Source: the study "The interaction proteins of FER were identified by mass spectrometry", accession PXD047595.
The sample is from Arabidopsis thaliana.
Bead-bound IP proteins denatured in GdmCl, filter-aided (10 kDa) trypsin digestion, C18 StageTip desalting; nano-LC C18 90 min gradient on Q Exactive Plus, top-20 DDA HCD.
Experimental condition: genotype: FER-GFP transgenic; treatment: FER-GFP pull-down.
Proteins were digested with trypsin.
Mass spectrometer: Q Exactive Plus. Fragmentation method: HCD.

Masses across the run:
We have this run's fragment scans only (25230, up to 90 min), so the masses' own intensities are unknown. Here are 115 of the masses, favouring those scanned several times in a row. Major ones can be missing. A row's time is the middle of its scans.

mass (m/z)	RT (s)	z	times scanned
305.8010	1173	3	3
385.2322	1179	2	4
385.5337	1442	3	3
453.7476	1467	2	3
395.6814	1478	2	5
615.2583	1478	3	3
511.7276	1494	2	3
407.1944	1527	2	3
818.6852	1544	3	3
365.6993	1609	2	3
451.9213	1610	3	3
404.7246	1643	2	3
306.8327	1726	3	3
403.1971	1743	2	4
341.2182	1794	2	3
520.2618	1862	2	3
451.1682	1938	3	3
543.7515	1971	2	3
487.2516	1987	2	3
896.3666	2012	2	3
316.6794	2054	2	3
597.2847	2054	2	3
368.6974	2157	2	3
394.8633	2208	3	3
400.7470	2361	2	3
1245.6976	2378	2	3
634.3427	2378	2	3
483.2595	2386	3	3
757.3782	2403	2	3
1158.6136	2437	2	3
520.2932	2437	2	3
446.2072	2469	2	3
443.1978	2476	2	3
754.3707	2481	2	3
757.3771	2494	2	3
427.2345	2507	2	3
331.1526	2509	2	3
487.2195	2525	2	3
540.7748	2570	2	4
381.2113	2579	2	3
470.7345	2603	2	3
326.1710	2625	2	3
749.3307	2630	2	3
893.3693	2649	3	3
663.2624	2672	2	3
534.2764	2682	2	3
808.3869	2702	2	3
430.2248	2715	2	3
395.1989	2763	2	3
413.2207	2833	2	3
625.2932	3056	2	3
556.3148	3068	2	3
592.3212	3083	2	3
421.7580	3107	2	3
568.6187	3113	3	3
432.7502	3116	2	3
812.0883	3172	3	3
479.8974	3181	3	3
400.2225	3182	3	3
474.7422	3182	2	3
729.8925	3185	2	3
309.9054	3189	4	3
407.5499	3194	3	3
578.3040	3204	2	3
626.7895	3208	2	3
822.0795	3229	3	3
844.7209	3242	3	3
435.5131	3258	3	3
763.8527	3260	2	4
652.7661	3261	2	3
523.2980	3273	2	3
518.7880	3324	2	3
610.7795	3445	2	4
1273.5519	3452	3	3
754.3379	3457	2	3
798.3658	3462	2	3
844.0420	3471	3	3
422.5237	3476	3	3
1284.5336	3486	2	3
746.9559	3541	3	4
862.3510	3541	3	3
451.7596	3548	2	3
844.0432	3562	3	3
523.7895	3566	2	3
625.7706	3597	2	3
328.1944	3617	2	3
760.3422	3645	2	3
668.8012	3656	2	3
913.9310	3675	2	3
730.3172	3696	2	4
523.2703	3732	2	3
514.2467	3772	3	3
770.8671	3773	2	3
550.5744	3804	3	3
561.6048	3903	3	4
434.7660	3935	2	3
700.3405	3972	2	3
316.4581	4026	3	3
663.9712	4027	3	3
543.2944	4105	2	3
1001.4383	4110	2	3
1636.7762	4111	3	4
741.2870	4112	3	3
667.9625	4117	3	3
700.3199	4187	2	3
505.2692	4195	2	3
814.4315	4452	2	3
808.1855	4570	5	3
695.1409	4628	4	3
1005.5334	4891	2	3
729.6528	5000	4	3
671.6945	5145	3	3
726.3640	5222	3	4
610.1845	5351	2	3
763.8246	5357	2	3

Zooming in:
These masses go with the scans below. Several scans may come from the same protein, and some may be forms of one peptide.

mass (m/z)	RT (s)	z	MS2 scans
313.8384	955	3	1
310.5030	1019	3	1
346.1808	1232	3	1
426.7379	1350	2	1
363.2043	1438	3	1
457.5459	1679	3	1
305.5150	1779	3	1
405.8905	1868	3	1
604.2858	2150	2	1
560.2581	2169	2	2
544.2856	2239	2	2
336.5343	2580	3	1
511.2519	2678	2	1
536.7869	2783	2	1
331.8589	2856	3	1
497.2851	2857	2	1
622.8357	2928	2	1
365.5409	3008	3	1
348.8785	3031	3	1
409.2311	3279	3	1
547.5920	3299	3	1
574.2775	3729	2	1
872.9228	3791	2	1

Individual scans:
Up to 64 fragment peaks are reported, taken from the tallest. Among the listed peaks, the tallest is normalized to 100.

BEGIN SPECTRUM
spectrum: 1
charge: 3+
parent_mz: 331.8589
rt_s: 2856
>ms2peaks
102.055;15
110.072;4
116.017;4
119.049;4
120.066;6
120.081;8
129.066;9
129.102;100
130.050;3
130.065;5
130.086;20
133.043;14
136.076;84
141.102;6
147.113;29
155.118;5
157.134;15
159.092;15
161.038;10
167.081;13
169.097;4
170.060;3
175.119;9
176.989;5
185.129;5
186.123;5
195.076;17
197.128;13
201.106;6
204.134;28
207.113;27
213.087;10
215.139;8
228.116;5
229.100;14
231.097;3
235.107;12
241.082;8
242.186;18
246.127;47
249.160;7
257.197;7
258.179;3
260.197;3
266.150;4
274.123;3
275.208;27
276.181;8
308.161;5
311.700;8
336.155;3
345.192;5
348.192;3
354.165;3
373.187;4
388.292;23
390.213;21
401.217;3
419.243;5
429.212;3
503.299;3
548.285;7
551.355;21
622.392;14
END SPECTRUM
Peak annotations: 129.102 [y1-18] | 136.076 [immonium Y] | 147.113 [y1] | 275.208 [y2] | 388.292 [y3] | 551.355 [y4] | 130.086 [y1-17] | 102.055 [a1] | 622.392 [y5] | 311.700 [y5^2+] | 276.181 [y4^2+] | 241.082 [b2-18] | 257.197 [y2-18] | 354.165 [b3-18] | 348.192 [internal LAY] | 231.097 [a2] | 258.179 [y2-17]
Best match: EELAYLKK
How sure: secure, 99%
Protein: Keratin, type I cytoskeletal 10 (KRT10, P13645, Homo sapiens) (or a close relative), a common contaminant

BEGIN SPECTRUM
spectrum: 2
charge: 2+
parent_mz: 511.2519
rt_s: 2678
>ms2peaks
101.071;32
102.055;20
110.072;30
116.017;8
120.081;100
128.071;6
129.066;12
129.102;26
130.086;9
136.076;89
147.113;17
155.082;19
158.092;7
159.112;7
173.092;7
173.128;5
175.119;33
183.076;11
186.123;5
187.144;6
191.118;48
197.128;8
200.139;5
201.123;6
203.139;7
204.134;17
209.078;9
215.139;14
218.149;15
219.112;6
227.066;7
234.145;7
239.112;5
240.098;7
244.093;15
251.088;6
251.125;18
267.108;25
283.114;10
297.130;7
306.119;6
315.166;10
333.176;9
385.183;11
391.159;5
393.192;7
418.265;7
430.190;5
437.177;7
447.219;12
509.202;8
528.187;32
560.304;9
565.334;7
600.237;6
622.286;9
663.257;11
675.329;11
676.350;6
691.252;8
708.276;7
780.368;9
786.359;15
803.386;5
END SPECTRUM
Peak annotations: 120.081 [immonium F] | 191.118 [a2] | 101.071 [immonium Q] | 129.102 [y1-18] | 102.055 [immonium E] | 147.113 [y1] | 204.134 [y2] | 786.359 [y7-17] | 447.219 [y4] | 675.329 [y6] | 315.166 [y3-18] | 130.086 [y1-17] | 333.176 [y3] | 560.304 [y5] | 393.192 [y7-18^2+] | 219.112 [b2] | 803.386 [y7] | 430.190 [y4-17] | 391.159 [internal FQD] | 186.123 [y2-18]
Best match: AFQDLNEGK
How sure: secure, 99%
Protein: GroES-like zinc-binding alcohol dehydrogenase family protein (HER2, F4KAS6)

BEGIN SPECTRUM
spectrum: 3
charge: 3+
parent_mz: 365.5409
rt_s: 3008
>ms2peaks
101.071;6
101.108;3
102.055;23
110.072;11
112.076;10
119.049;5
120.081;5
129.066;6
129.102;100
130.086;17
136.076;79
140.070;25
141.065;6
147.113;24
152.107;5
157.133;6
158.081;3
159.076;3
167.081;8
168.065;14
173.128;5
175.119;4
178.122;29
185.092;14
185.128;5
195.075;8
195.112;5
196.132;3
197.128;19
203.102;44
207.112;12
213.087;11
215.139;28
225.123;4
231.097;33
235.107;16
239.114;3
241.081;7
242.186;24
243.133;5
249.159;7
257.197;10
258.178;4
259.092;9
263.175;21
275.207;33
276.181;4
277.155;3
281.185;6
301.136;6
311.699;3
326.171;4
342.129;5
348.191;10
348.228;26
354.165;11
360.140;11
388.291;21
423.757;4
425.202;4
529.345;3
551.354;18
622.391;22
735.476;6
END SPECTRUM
Relative to scan 1, this peptide measures about 101.05 Da heavier. Recurring here: scan 1's y1, y2, y3, y4, y4^2+, y5 and y5^2+.
Peak annotations: 129.102 [y1-18] | 136.076 [immonium Y] | 203.102 [a2] | 231.097 [b2] | 275.207 [y2] | 147.113 [y1] | 102.055 [immonium E] | 622.391 [y5] | 388.291 [y3] | 551.354 [y4] | 130.086 [y1-17] | 213.087 [b2-18] | 360.140 [b3] | 348.191 [internal LAY] | 257.197 [y2-18] | 735.476 [y6] | 342.129 [b3-18] | 276.181 [y4^2+] | 423.757 [y7-18^2+] | 258.178 [y2-17] | 311.699 [y5^2+] | 101.108 [immonium K]
Best match: TEELAYLKK
How sure: secure, 99%
Protein: Keratin, type I cytoskeletal 10 (KRT10, P13645, Homo sapiens) (or a close relative), a common contaminant

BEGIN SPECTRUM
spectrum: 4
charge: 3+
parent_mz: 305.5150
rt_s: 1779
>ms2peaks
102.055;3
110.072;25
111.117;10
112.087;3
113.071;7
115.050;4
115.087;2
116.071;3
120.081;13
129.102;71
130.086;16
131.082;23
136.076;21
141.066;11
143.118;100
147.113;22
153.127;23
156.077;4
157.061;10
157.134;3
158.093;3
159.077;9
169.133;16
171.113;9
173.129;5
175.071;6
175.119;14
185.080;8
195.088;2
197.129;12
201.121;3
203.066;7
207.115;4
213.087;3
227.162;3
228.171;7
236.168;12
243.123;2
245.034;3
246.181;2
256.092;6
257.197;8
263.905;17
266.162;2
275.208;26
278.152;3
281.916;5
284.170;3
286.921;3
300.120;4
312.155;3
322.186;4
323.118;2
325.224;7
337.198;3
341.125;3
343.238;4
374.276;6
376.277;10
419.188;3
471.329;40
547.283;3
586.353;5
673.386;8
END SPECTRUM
Peak annotations: 143.118 [a2] | 129.102 [y1-18] | 471.329 [y4] | 275.208 [y2] | 147.113 [y1] | 130.086 [y1-17] | 236.168 [y4^2+] | 171.113 [b2] | 673.386 [y6] | 257.197 [y2-18] | 325.224 [internal PVK] | 374.276 [y3] | 586.353 [y5] | 300.120 [internal SDP] | 312.155 [internal DPV] | 337.198 [y6^2+]
Best match: GLASDPVKK
How sure: secure, 99%
Protein: Chlorophyll a-b binding protein CP29.2, chloroplastic (LHCB4.2, Q9XF88)

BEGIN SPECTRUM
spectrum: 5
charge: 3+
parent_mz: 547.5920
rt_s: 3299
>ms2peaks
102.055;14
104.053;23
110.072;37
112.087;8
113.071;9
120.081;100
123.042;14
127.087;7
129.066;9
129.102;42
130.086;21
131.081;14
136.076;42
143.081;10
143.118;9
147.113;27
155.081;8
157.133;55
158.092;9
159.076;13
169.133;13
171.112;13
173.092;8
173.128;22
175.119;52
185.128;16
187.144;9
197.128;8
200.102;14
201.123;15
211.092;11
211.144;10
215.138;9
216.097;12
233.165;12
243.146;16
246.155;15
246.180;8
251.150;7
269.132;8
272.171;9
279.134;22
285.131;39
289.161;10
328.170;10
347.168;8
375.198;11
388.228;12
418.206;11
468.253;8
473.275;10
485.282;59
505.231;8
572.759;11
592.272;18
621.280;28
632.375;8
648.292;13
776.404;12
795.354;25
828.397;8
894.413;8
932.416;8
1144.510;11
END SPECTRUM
Peak annotations: 120.081 [immonium F] | 157.133 [a2] | 175.119 [y1] | 110.072 [immonium H] | 621.280 [y11^2+] | 795.354 [y7] | 185.128 [b2] | 246.155 [y2] | 102.055 [immonium E] | 648.292 [y6] | 1144.510 [y10] | 572.759 [y10^2+] | 375.198 [y3] | 158.092 [y1-17] | 932.416 [y8] | 828.397 [b8-18] | 112.087 [immonium R-17]
Best match: AINTPPDHFSADEAR
How sure: secure, 99%
Protein: AT1G30130 protein (At1g30130, Q9C6Z4)

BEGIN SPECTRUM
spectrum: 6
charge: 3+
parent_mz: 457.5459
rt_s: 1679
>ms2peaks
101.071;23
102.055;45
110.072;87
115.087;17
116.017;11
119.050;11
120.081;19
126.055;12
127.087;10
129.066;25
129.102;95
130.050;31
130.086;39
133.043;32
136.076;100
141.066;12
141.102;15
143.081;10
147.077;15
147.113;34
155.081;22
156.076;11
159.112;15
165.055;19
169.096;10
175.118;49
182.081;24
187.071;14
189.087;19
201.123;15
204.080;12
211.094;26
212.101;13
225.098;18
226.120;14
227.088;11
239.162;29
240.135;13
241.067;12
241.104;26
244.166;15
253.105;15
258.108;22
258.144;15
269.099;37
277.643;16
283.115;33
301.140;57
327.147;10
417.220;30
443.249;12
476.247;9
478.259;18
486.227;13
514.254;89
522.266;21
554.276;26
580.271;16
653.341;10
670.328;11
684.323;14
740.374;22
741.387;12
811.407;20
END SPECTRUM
Peak annotations: 110.072 [immonium H] | 175.118 [y1] | 102.055 [immonium E] | 133.043 [immonium C(cam)] | 417.220 [y4] | 554.276 [y5] | 129.066 [b2] | 101.071 [a2] | 258.108 [b3] | 740.374 [y7] | 811.407 [y8] | 277.643 [y5^2+] | 258.144 [internal ASV] | 486.227 [y9^2+] | 240.135 [internal ASV-18] | 653.341 [y6]
Best match: AGEAAC(cam)ASVHGANR
How sure: secure, 99%
Protein: Succinate dehydrogenase [ubiquinone] flavoprotein subunit 1, mitochondrial (SDH1-1, O82663) (or a close relative)

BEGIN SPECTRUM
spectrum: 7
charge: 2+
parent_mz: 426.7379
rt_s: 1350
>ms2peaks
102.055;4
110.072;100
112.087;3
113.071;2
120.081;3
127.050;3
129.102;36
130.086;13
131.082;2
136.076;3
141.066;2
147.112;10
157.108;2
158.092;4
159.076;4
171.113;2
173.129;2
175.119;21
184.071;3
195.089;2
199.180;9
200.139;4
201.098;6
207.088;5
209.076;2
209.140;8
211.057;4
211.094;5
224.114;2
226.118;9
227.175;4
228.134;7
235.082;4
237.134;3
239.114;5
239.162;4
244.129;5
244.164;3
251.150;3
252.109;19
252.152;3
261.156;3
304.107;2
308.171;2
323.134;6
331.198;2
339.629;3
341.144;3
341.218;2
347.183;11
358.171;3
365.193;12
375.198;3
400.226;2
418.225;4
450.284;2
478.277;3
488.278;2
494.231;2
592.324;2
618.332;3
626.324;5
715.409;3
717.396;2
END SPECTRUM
Peak annotations: 110.072 [immonium H] | 129.102 [y1-18] | 252.109 [b2] | 130.086 [y1-17] | 365.193 [b3] | 347.183 [b3-18] | 147.112 [y1] | 199.180 [internal LI-28] | 228.134 [internal NL] | 244.129 [y2-17] | 235.082 [b2-17] | 418.225 [precursor-17^2+] | 200.139 [internal NL-28] | 227.175 [internal LI] | 375.198 [y3] | 358.171 [y3-17] | 715.409 [y6] | 261.156 [y2] | 478.277 [b4] | 488.278 [y4] | 341.218 [internal NLI] | 592.324 [b5] | 224.114 [a2] | 450.284 [a4]
Best match: HNLINNK
How sure: secure, 99%
Protein: 26S proteasome non-ATPase regulatory subunit 7 homolog A (RPN8A, O24412)

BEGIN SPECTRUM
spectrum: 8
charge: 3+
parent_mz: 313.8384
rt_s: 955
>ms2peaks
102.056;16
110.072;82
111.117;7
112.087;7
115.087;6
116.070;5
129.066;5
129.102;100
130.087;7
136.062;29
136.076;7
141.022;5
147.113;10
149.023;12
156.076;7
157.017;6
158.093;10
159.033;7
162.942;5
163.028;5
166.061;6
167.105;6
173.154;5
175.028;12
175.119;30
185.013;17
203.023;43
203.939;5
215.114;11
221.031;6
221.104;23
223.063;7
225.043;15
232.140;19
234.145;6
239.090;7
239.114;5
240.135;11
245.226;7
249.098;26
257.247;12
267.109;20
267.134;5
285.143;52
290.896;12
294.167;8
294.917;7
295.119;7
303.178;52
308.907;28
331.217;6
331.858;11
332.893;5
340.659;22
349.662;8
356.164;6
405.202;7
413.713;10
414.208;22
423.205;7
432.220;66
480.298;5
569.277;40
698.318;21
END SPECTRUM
Peak annotations: 110.072 [immonium H] | 432.220 [y4] | 285.143 [y5^2+] | 303.178 [y3] | 569.277 [y5] | 175.119 [y1] | 249.098 [internal EH-18] | 414.208 [y4-18] | 340.659 [y6-18^2+] | 698.318 [y6] | 267.109 [internal EH] | 232.140 [y2] | 102.056 [immonium E] | 215.114 [y2-17] | 158.093 [y1-17] | 413.713 [y7^2+] | 349.662 [y6^2+] | 405.202 [y7-17^2+] | 112.087 [immonium R-17] | 239.114 [internal EH-28] | 129.066 [internal AG]
Best match: LKEHEAGR
How sure: secure, 99%
Protein: Glucose-6-phosphate 1-dehydrogenase 2, chloroplastic (G6PD2, Q9FY99)

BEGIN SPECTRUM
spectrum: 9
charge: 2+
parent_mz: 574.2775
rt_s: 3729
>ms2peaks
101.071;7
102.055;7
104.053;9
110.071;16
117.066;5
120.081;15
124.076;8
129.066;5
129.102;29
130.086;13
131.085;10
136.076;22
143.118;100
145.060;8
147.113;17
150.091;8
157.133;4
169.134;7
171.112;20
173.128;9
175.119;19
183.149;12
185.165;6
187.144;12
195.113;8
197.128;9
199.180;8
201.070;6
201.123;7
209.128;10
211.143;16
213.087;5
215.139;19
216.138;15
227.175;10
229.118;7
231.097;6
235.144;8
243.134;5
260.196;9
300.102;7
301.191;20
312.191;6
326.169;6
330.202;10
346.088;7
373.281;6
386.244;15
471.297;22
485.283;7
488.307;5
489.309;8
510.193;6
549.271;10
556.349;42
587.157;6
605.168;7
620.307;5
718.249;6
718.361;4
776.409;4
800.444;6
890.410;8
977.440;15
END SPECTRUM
Peak annotations: 143.118 [a2] | 129.102 [y1-18] | 171.112 [b2] | 147.113 [y1] | 977.440 [y9] | 130.086 [y1-17] | 260.196 [y2] | 890.410 [y8] | 346.088 [internal DDD] | 373.281 [y3] | 488.307 [y4] | 718.361 [y6]
Best match: GISGDDDDLLK
How sure: secure, 99%
Protein: Calcium-transporting ATPase 8, plasma membrane-type (ACA8, Q9LF79)

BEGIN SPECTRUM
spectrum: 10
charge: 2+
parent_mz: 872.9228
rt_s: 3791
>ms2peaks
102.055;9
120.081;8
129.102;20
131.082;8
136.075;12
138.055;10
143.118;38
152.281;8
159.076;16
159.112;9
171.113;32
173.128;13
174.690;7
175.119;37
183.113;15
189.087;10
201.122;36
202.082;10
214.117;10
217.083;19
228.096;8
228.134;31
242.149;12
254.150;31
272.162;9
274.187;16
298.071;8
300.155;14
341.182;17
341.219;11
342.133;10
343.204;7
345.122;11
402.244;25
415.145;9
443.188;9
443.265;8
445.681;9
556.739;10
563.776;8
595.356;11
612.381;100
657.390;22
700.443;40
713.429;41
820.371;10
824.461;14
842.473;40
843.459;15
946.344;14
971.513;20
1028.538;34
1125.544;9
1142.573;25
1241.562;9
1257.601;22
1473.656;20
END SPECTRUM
Peak annotations: 612.381 [y5] | 713.429 [y6] | 842.473 [y7] | 175.119 [y1] | 201.122 [internal SI] | 1028.538 [y9] | 228.134 [internal QV] | 254.150 [b3-18] | 402.244 [y3] | 1142.573 [y10] | 1257.601 [y11] | 971.513 [y8] | 1473.656 [y13] | 217.083 [internal SE] | 341.182 [b4-18] | 274.187 [y2] | 159.076 [b2] | 183.113 [internal SI-18] | 824.461 [y7-18] | 173.128 [internal SI-28] | 242.149 [internal LQ] | 341.219 [internal LQV] | 595.356 [y5-17] | 189.087 [internal SE-28] | 1125.544 [y10-17] | 272.162 [b3] | 102.055 [immonium E] | 131.082 [a2]
Best match: ASISEDNGEETPLQVR
How sure: secure, 99%
Protein: Calcium-transporting ATPase 8, plasma membrane-type (ACA8, Q9LF79)

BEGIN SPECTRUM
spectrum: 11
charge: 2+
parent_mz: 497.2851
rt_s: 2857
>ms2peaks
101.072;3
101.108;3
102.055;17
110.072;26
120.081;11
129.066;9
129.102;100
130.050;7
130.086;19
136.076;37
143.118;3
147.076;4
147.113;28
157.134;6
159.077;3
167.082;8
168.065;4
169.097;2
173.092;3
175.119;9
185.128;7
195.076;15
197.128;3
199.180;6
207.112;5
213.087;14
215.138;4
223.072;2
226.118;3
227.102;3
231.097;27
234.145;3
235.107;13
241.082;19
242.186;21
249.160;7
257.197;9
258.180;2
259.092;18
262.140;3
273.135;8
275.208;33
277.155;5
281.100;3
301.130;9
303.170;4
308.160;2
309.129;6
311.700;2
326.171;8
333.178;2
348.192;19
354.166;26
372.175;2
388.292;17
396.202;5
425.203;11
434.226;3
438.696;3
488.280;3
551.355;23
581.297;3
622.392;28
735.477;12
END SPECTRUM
The same neutral mass as scan 1, in a different charge state and at about the same time. The peaks in common include that scan's y1, y2, y3, y4, y5 and y5^2+.
Peak annotations: 129.102 [y1-18] | 136.076 [immonium Y] | 275.208 [y2] | 622.392 [y5] | 147.113 [y1] | 231.097 [a2] | 354.166 [b3-18] | 551.355 [y4] | 242.186 [internal LK] | 348.192 [internal LAY] | 130.086 [y1-17] | 241.082 [b2-18] | 259.092 [b2] | 388.292 [y3] | 102.055 [a1] | 235.107 [internal AY] | 735.477 [y6] | 425.203 [b4-18] | 257.197 [y2-18] | 185.128 [internal LA] | 249.160 [internal YL-28] | 157.134 [internal LA-28] | 277.155 [internal YL] | 207.112 [internal AY-28] | 488.280 [precursor-18^2+] | 101.108 [immonium K] | 258.180 [y2-17] | 372.175 [b3] | 311.700 [y5^2+]
Best match: EELAYLKK
How sure: secure, 99%
Protein: Keratin, type I cytoskeletal 10 (KRT10, P13645, Homo sapiens) (or a close relative), a common contaminant

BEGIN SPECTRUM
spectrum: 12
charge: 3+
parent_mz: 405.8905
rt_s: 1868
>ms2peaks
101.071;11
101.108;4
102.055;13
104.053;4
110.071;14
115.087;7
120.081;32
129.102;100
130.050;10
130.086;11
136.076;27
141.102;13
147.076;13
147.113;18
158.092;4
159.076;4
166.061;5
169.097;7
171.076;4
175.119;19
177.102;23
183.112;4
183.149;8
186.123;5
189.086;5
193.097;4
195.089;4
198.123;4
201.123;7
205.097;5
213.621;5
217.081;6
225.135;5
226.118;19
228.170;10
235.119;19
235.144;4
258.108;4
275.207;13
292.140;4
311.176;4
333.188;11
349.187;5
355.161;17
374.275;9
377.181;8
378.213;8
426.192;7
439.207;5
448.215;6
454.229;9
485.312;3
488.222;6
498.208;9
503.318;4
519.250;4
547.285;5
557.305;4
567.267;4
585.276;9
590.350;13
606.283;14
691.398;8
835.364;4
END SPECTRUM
Peak annotations: 129.102 [y1-18] | 147.113 [y1] | 275.207 [y2] | 590.350 [y5] | 102.055 [immonium E] | 141.102 [a2] | 130.086 [y1-17] | 101.071 [immonium Q] | 374.275 [y3] | 691.398 [y6] | 169.097 [b2] | 503.318 [y4] | 101.108 [immonium K] | 485.312 [y4-18]
Best match: APQEVTSEVKK
How sure: secure, 99%
Protein: Adenylate kinase 4 (ADK1, O82514)

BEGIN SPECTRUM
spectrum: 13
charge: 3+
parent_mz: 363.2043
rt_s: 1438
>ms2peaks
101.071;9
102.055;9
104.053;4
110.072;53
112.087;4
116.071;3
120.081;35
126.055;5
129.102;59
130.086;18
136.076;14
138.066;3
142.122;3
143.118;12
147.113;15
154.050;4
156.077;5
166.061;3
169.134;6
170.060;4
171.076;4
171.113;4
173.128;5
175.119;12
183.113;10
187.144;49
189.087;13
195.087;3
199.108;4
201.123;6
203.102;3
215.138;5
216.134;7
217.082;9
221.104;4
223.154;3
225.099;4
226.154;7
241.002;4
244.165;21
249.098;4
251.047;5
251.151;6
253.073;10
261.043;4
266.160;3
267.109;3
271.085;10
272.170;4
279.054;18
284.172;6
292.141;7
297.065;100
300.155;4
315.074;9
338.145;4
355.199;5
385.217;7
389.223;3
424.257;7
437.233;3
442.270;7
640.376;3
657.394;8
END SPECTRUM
Peak annotations: 129.102 [y1-18] | 187.144 [a2] | 244.165 [y2] | 130.086 [y1-17] | 147.113 [y1] | 102.055 [immonium E] | 657.394 [y6] | 424.257 [y4-18] | 226.154 [y2-18] | 442.270 [y4] | 215.138 [b2] | 437.233 [y8^2+]
Best match: TLSESKPTPK
How sure: secure, 99%
Protein: Aromatic aminotransferase ISS1 (ISS1, Q9C969)

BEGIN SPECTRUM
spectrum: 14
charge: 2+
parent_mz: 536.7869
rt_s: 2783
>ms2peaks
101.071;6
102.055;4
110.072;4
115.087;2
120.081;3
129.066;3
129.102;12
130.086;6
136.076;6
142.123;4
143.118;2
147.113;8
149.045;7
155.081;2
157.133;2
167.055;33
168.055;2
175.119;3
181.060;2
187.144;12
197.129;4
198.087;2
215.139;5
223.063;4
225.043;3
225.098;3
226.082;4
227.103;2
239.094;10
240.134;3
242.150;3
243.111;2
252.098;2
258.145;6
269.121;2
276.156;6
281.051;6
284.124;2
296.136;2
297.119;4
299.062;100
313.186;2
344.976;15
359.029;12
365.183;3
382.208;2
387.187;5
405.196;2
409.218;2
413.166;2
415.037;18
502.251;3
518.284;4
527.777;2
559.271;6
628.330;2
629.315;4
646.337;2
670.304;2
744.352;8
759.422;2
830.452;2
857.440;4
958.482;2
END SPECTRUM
Peak annotations: 129.102 [y1-18] | 147.113 [y1] | 130.086 [y1-17] | 276.156 [y2] | 258.145 [y2-18] | 101.071 [a1] | 387.187 [y3-18] | 297.119 [b3-17] | 102.055 [immonium E] | 629.315 [y5-17] | 518.284 [y4] | 226.082 [b2-17] | 225.098 [b2-18] | 646.337 [y5] | 296.136 [b3-18] | 409.218 [b4-18] | 405.196 [y3] | 759.422 [y6] | 628.330 [y5-18] | 243.111 [b2] | 527.777 [precursor-18^2+] | 830.452 [y7]
Best match: QNAIQLEEK
How sure: secure, 99%
Protein: Clathrin light chain 2 (CLC2, O04209)

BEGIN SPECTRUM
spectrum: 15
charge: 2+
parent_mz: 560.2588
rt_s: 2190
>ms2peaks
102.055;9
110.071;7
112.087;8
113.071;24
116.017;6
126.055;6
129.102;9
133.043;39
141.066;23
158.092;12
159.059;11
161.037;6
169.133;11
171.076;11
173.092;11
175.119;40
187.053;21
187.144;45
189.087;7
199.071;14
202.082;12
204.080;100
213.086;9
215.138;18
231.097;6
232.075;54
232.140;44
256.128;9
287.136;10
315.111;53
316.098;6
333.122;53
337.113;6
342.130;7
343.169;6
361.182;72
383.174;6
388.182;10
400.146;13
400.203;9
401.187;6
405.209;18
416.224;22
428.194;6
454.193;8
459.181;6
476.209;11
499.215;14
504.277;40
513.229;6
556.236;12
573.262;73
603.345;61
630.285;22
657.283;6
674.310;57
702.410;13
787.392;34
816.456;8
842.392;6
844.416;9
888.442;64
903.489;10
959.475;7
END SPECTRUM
Peak annotations: 204.080 [a2] | 573.262 [y5] | 361.182 [y3] | 888.442 [y8] | 674.310 [y6] | 232.075 [b2] | 315.111 [b3-18] | 333.122 [b3] | 187.144 [internal TI-28] | 232.140 [y2] | 175.119 [y1] | 133.043 [a1] | 787.392 [y7] | 215.138 [internal TI] | 556.236 [y5-17] | 158.092 [y1-17] | 476.209 [y4] | 173.092 [internal AT] | 287.136 [y5^2+] | 102.055 [immonium E] | 213.086 [internal PD] | 112.087 [immonium R-17] | 959.475 [y9] | 342.130 [internal PDE] | 343.169 [y3-18] | 428.194 [b4-18] | 657.283 [y6-17] | 459.181 [y4-17]
Best match: C(cam)ATITPDEGR
How sure: secure, 99%
Protein: Cytosolic isocitrate dehydrogenase [NADP] (CICDH, Q9SRZ6) (or a close relative)

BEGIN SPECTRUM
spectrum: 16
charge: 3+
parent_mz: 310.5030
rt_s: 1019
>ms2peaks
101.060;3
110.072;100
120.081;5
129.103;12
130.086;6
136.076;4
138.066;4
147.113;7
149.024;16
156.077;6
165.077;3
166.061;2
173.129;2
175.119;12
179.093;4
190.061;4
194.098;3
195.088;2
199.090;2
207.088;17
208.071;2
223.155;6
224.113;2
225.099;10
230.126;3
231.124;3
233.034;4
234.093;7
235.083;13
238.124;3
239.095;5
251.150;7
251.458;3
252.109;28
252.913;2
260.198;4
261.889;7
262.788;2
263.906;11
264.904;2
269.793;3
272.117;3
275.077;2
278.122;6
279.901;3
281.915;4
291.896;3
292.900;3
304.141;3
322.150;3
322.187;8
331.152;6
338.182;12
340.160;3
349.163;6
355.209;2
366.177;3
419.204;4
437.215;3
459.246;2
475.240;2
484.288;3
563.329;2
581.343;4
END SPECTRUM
Peak annotations: 110.072 [immonium H] | 252.109 [b2] | 207.088 [internal SH-18] | 235.083 [b2-17] | 129.103 [y1-18] | 338.182 [internal SHL] | 225.099 [internal SH] | 147.113 [y1] | 251.150 [internal HL] | 349.163 [b3] | 223.155 [internal HL-28] | 130.086 [y1-17] | 331.152 [b3-18] | 581.343 [y5] | 260.198 [y2] | 419.204 [internal PPSH] | 322.150 [internal PSH] | 304.141 [internal PSH-18] | 484.288 [y4] | 224.113 [a2] | 563.329 [y5-18]
Best match: HNPPSHLK
How sure: secure, 99%
Protein: Clathrin light chain 2 (CLC2, O04209)

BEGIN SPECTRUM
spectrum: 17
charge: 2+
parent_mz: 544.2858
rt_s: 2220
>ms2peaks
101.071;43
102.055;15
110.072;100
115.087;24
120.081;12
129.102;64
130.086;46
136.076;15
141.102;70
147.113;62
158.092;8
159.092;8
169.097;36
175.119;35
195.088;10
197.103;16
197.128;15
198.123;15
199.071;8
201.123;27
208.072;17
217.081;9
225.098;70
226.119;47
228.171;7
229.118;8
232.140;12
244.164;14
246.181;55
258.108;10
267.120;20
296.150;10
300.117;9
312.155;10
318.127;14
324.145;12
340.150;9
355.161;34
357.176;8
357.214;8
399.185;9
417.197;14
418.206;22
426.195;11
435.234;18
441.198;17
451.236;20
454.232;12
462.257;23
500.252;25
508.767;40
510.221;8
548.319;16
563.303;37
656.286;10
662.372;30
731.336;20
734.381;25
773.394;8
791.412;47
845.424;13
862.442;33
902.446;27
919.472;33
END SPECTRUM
Against scan 12, the neutral mass is about 128.09 Da lighter. Shared peaks include that scan's b2 and y1. Moved by the same mass: scan 12's y3 to 246.181 (y2 here), y5 to 462.257 (y4 here), y6 to 563.303 (y5 here).
Peak annotations: 141.102 [a2] | 129.102 [y1-18] | 147.113 [y1] | 246.181 [y2] | 791.412 [y7] | 130.086 [y1-17] | 101.071 [immonium Q] | 508.767 [y9^2+] | 563.303 [y5] | 169.097 [b2] | 355.161 [internal PQE] | 919.472 [y8] | 662.372 [y6] | 902.446 [y8-17] | 500.252 [y9-17^2+] | 462.257 [y4] | 451.236 [y8-18^2+] | 102.055 [immonium E] | 318.127 [internal TSE] | 417.197 [internal EVTS] | 454.232 [internal PQEV] | 426.195 [b4] | 300.117 [internal TSE-18] | 357.176 [internal QEV] | 357.214 [y3-18] | 228.171 [y2-18]
Best match: APQEVTSEVK
How sure: secure, 99%
Protein: Adenylate kinase 4 (ADK1, O82514)

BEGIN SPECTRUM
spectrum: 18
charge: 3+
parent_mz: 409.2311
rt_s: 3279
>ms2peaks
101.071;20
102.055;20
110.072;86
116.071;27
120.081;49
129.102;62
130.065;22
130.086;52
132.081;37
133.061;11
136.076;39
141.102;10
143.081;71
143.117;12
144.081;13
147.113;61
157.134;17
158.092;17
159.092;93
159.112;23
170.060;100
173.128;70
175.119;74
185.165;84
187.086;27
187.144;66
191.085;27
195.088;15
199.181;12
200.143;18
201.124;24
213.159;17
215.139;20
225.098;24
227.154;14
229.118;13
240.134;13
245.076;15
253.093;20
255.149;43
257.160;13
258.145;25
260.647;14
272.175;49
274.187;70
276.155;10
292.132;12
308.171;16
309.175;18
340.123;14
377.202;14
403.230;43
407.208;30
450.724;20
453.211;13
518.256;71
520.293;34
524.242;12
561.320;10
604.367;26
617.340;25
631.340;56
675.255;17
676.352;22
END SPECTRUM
Peak annotations: 110.072 [immonium H] | 185.165 [a2] | 129.102 [y1-18] | 147.113 [y1] | 130.086 [y1-17] | 403.230 [precursor-18^3+] | 407.208 [y7^2+] | 258.145 [y2-18] | 676.352 [y6] | 102.055 [immonium E] | 450.724 [y8^2+] | 213.159 [b2] | 377.202 [y3] | 340.123 [internal SHD] | 453.211 [internal LSHD] | 276.155 [y2] | 561.320 [y5]
Best match: LVLSHDLATEK
How sure: secure, 99%
Protein: Pyruvate dehydrogenase E1 component subunit alpha-1, mitochondrial (E1 ALPHA, P52901)

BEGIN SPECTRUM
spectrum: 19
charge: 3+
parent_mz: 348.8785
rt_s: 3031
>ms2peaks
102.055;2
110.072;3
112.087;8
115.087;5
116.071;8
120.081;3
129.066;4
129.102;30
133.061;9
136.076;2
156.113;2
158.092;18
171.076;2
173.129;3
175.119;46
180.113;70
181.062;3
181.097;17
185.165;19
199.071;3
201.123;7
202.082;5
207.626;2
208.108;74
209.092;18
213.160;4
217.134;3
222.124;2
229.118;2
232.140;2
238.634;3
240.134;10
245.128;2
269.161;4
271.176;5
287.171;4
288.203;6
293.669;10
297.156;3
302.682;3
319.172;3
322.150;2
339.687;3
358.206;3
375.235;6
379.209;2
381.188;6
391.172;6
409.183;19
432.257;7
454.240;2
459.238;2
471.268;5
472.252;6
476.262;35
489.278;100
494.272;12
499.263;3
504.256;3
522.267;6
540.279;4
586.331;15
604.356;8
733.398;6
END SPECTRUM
Peak annotations: 175.119 [y1] | 476.262 [y4] | 185.165 [a2] | 158.092 [y1-17] | 112.087 [immonium R-17] | 604.356 [y5] | 733.398 [y6] | 213.160 [b2] | 120.081 [immonium F] | 238.634 [y4^2+] | 302.682 [y5^2+] | 379.209 [y3] | 102.055 [immonium E] | 459.238 [y4-17] | 232.140 [y2]
Best match: VIVEKPFGR
How sure: secure, 99%
Protein: Glucose-6-phosphate 1-dehydrogenase 2, chloroplastic (G6PD2, Q9FY99) (or a close relative)

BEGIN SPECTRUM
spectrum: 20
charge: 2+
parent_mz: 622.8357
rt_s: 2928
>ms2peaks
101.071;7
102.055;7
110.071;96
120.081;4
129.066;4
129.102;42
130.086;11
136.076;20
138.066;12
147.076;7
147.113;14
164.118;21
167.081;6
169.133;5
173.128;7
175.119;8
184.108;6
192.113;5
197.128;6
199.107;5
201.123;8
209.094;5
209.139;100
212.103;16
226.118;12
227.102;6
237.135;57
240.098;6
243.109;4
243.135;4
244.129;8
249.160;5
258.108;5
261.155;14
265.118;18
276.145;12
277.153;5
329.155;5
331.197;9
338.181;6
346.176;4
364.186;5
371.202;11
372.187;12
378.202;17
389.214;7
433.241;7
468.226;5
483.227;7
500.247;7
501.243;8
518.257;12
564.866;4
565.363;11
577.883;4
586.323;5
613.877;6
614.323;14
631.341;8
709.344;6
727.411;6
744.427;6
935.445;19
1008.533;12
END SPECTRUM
Peak annotations: 209.139 [a2] | 110.071 [immonium H] | 237.135 [b2] | 129.102 [y1-18] | 136.076 [immonium Y] | 265.118 [internal TY] | 378.202 [internal TYL] | 261.155 [y2] | 614.323 [b5] | 147.113 [y1] | 518.257 [y4] | 372.187 [y3-17] | 1008.533 [y8] | 371.202 [y3-18] | 130.086 [y1-17] | 201.123 [internal VT] | 501.243 [b4] | 631.341 [y5] | 244.129 [y2-17] | 389.214 [y3] | 101.071 [immonium Q] | 173.128 [internal VT-28] | 102.055 [immonium E] | 500.247 [y4-18] | 727.411 [b6] | 240.098 [internal EQ-18] | 338.181 [b3] | 744.427 [y6] | 364.186 [internal VTY] | 277.153 [internal YL] | 249.160 [internal YL-28] | 258.108 [internal EQ] | 346.176 [internal VTY-18] | 243.135 [internal IE] | 243.109 [internal QN]
Best match: HVTYLIEQNK
How sure: secure, 99%
Protein: Large ribosomal subunit protein eL8z (RPL7AA, P49692) (or a close relative)

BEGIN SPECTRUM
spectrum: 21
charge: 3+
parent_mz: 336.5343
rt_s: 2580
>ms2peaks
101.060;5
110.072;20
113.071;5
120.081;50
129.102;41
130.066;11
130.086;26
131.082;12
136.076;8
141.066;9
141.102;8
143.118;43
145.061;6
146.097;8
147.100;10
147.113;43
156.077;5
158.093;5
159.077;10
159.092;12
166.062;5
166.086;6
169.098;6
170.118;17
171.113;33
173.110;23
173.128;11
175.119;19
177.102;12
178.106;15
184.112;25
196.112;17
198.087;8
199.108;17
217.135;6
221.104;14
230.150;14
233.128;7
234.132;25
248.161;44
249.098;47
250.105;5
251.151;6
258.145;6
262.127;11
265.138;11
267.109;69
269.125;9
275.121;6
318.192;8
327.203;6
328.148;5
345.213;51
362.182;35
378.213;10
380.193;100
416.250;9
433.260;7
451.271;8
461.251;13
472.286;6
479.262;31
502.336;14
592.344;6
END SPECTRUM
Peak annotations: 380.193 [b3] | 267.109 [b2] | 345.213 [y3] | 249.098 [b2-18] | 248.161 [y2] | 147.113 [y1] | 129.102 [y1-18] | 362.182 [b3-18] | 171.113 [internal PT-28] | 479.262 [b4] | 130.086 [y1-17] | 173.110 [y3^2+] | 110.072 [immonium H] | 199.108 [internal PT] | 230.150 [y2-18] | 461.251 [b4-18] | 416.250 [y4] | 141.102 [internal AP-28] | 327.203 [y3-18] | 169.098 [internal AP] | 592.344 [b5] | 251.151 [internal HL]
Best match: EHLVLAPTK
How sure: secure, 99%
Protein: Cytochrome P450 83B1 (CYP83B1, O65782)

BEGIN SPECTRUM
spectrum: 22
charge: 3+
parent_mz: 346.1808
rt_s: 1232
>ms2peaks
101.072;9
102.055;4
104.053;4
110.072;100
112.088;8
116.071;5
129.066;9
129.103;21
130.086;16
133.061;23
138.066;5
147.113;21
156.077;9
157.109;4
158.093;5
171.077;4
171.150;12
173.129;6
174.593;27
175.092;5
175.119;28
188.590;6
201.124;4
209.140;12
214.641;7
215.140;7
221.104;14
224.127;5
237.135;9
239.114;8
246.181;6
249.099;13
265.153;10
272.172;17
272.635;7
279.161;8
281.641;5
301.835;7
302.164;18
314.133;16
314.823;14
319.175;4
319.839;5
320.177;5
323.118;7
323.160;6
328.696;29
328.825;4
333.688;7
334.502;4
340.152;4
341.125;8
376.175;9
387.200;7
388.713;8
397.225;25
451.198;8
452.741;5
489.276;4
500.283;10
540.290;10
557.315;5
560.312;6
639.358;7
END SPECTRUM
Peak annotations: 110.072 [immonium H] | 328.696 [y5^2+] | 175.119 [y1] | 397.225 [y6^2+] | 272.172 [y2] | 540.290 [y4-17] | 265.153 [y6^3+] | 101.072 [immonium Q] | 279.161 [y4^2+] | 112.088 [immonium R-17] | 388.713 [y6-17^2+] | 639.358 [y5-17] | 214.641 [y3^2+] | 452.741 [y7-17^2+] | 557.315 [y4] | 158.093 [y1-17] | 102.055 [immonium E] | 157.109 [y1-18]
Best match: DQHVERPR
How sure: secure, 99%
Protein: DEAD-box ATP-dependent RNA helicase 11 (RH11, Q8LA13)

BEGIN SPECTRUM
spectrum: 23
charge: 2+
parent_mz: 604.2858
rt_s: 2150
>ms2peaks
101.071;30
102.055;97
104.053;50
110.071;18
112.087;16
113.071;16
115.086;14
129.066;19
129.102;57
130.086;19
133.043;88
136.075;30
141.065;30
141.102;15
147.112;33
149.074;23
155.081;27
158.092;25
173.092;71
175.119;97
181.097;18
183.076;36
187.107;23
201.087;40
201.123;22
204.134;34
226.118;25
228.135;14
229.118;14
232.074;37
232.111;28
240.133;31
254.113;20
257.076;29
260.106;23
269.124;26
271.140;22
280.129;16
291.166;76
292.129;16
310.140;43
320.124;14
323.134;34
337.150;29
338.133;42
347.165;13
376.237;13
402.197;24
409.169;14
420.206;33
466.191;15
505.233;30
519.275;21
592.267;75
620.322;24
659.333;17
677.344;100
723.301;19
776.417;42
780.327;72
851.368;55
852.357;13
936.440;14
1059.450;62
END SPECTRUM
Peak annotations: 677.344 [y7] | 102.055 [a1] | 133.043 [immonium C(cam)] | 291.166 [y3] | 173.092 [a2] | 129.102 [y1-18] | 776.417 [y8] | 201.087 [b2] | 183.076 [b2-18] | 204.134 [y2] | 147.112 [y1] | 420.206 [y4] | 402.197 [y4-18] | 620.322 [y6] | 187.107 [y2-17] | 519.275 [y5] | 254.113 [b3-18] | 130.086 [y1-17] | 659.333 [y7-18] | 936.440 [y9]
Best match: EAAC(cam)VGTVESGK
How sure: secure, 99%
Protein: Cytosolic isocitrate dehydrogenase [NADP] (CICDH, Q9SRZ6)

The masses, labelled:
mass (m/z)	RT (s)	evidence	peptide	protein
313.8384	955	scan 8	LKEHEAGR	G6PD2
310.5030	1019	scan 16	HNPPSHLK	CLC2
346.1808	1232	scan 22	DQHVERPR	RH11
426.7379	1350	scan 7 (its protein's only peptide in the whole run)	HNLINNK	RPN8A (rests on one peptide)
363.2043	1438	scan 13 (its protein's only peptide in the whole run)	TLSESKPTPK	ISS1 (rests on one peptide)
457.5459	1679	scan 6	AGEAAC(cam)ASVHGANR	SDH1-1 (or a close relative)
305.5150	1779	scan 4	GLASDPVKK	LHCB4.2
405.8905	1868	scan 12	APQEVTSEVKK	ADK1
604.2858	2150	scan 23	EAAC(cam)VGTVESGK	CICDH
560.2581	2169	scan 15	C(cam)ATITPDEGR	CICDH (or a close relative)
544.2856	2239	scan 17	APQEVTSEVK	ADK1
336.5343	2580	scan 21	EHLVLAPTK	CYP83B1
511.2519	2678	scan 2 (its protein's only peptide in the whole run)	AFQDLNEGK	HER2 (rests on one peptide)
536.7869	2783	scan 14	QNAIQLEEK	CLC2
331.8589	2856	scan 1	EELAYLKK	KRT10 of Homo sapiens (or a close relative), a contaminant
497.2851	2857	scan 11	EELAYLKK	KRT10 of Homo sapiens (or a close relative), a contaminant
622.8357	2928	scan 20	HVTYLIEQNK	RPL7AA (or a close relative)
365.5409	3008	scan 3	TEELAYLKK	KRT10 of Homo sapiens (or a close relative), a contaminant
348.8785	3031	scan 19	VIVEKPFGR	G6PD2 (or a close relative)
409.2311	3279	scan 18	LVLSHDLATEK	E1 ALPHA
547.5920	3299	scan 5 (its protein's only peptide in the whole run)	AINTPPDHFSADEAR	AT1G30130 protein (Q9C6Z4) (rests on one peptide)
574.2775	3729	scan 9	GISGDDDDLLK	ACA8
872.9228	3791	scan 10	ASISEDNGEETPLQVR	ACA8

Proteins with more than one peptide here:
- Scans 1, 3 and 11: 2 peptides of Keratin, type I cytoskeletal 10 (KRT10, P13645, Homo sapiens), a common contaminant. These scans cover residues 277-285 of its 584 residues.
- Scans 8 and 19: 2 peptides of Glucose-6-phosphate 1-dehydrogenase 2, chloroplastic (G6PD2, Q9FY99). These scans cover residues 207-214 and 249-257 of its 596 residues. 1 of the peptides could also come from a close relative.
- Scans 9 and 10: 2 peptides of Calcium-transporting ATPase 8, plasma membrane-type (ACA8, Q9LF79). These scans cover residues 153-163 and 353-368 of its 1074 residues.
- Scans 12 and 17: 2 peptides of Adenylate kinase 4 (ADK1, O82514). These scans cover residues 233-243 of its 246 residues.
- Scans 14 and 16: 2 peptides of Clathrin light chain 2 (CLC2, O04209). These scans cover residues 97-105 and 222-229 of its 258 residues.
- Scans 15 and 23: 2 peptides of Cytosolic isocitrate dehydrogenase [NADP] (CICDH, Q9SRZ6). These scans cover residues 75-84 and 360-371 of its 410 residues. 1 of the peptides could also come from a close relative.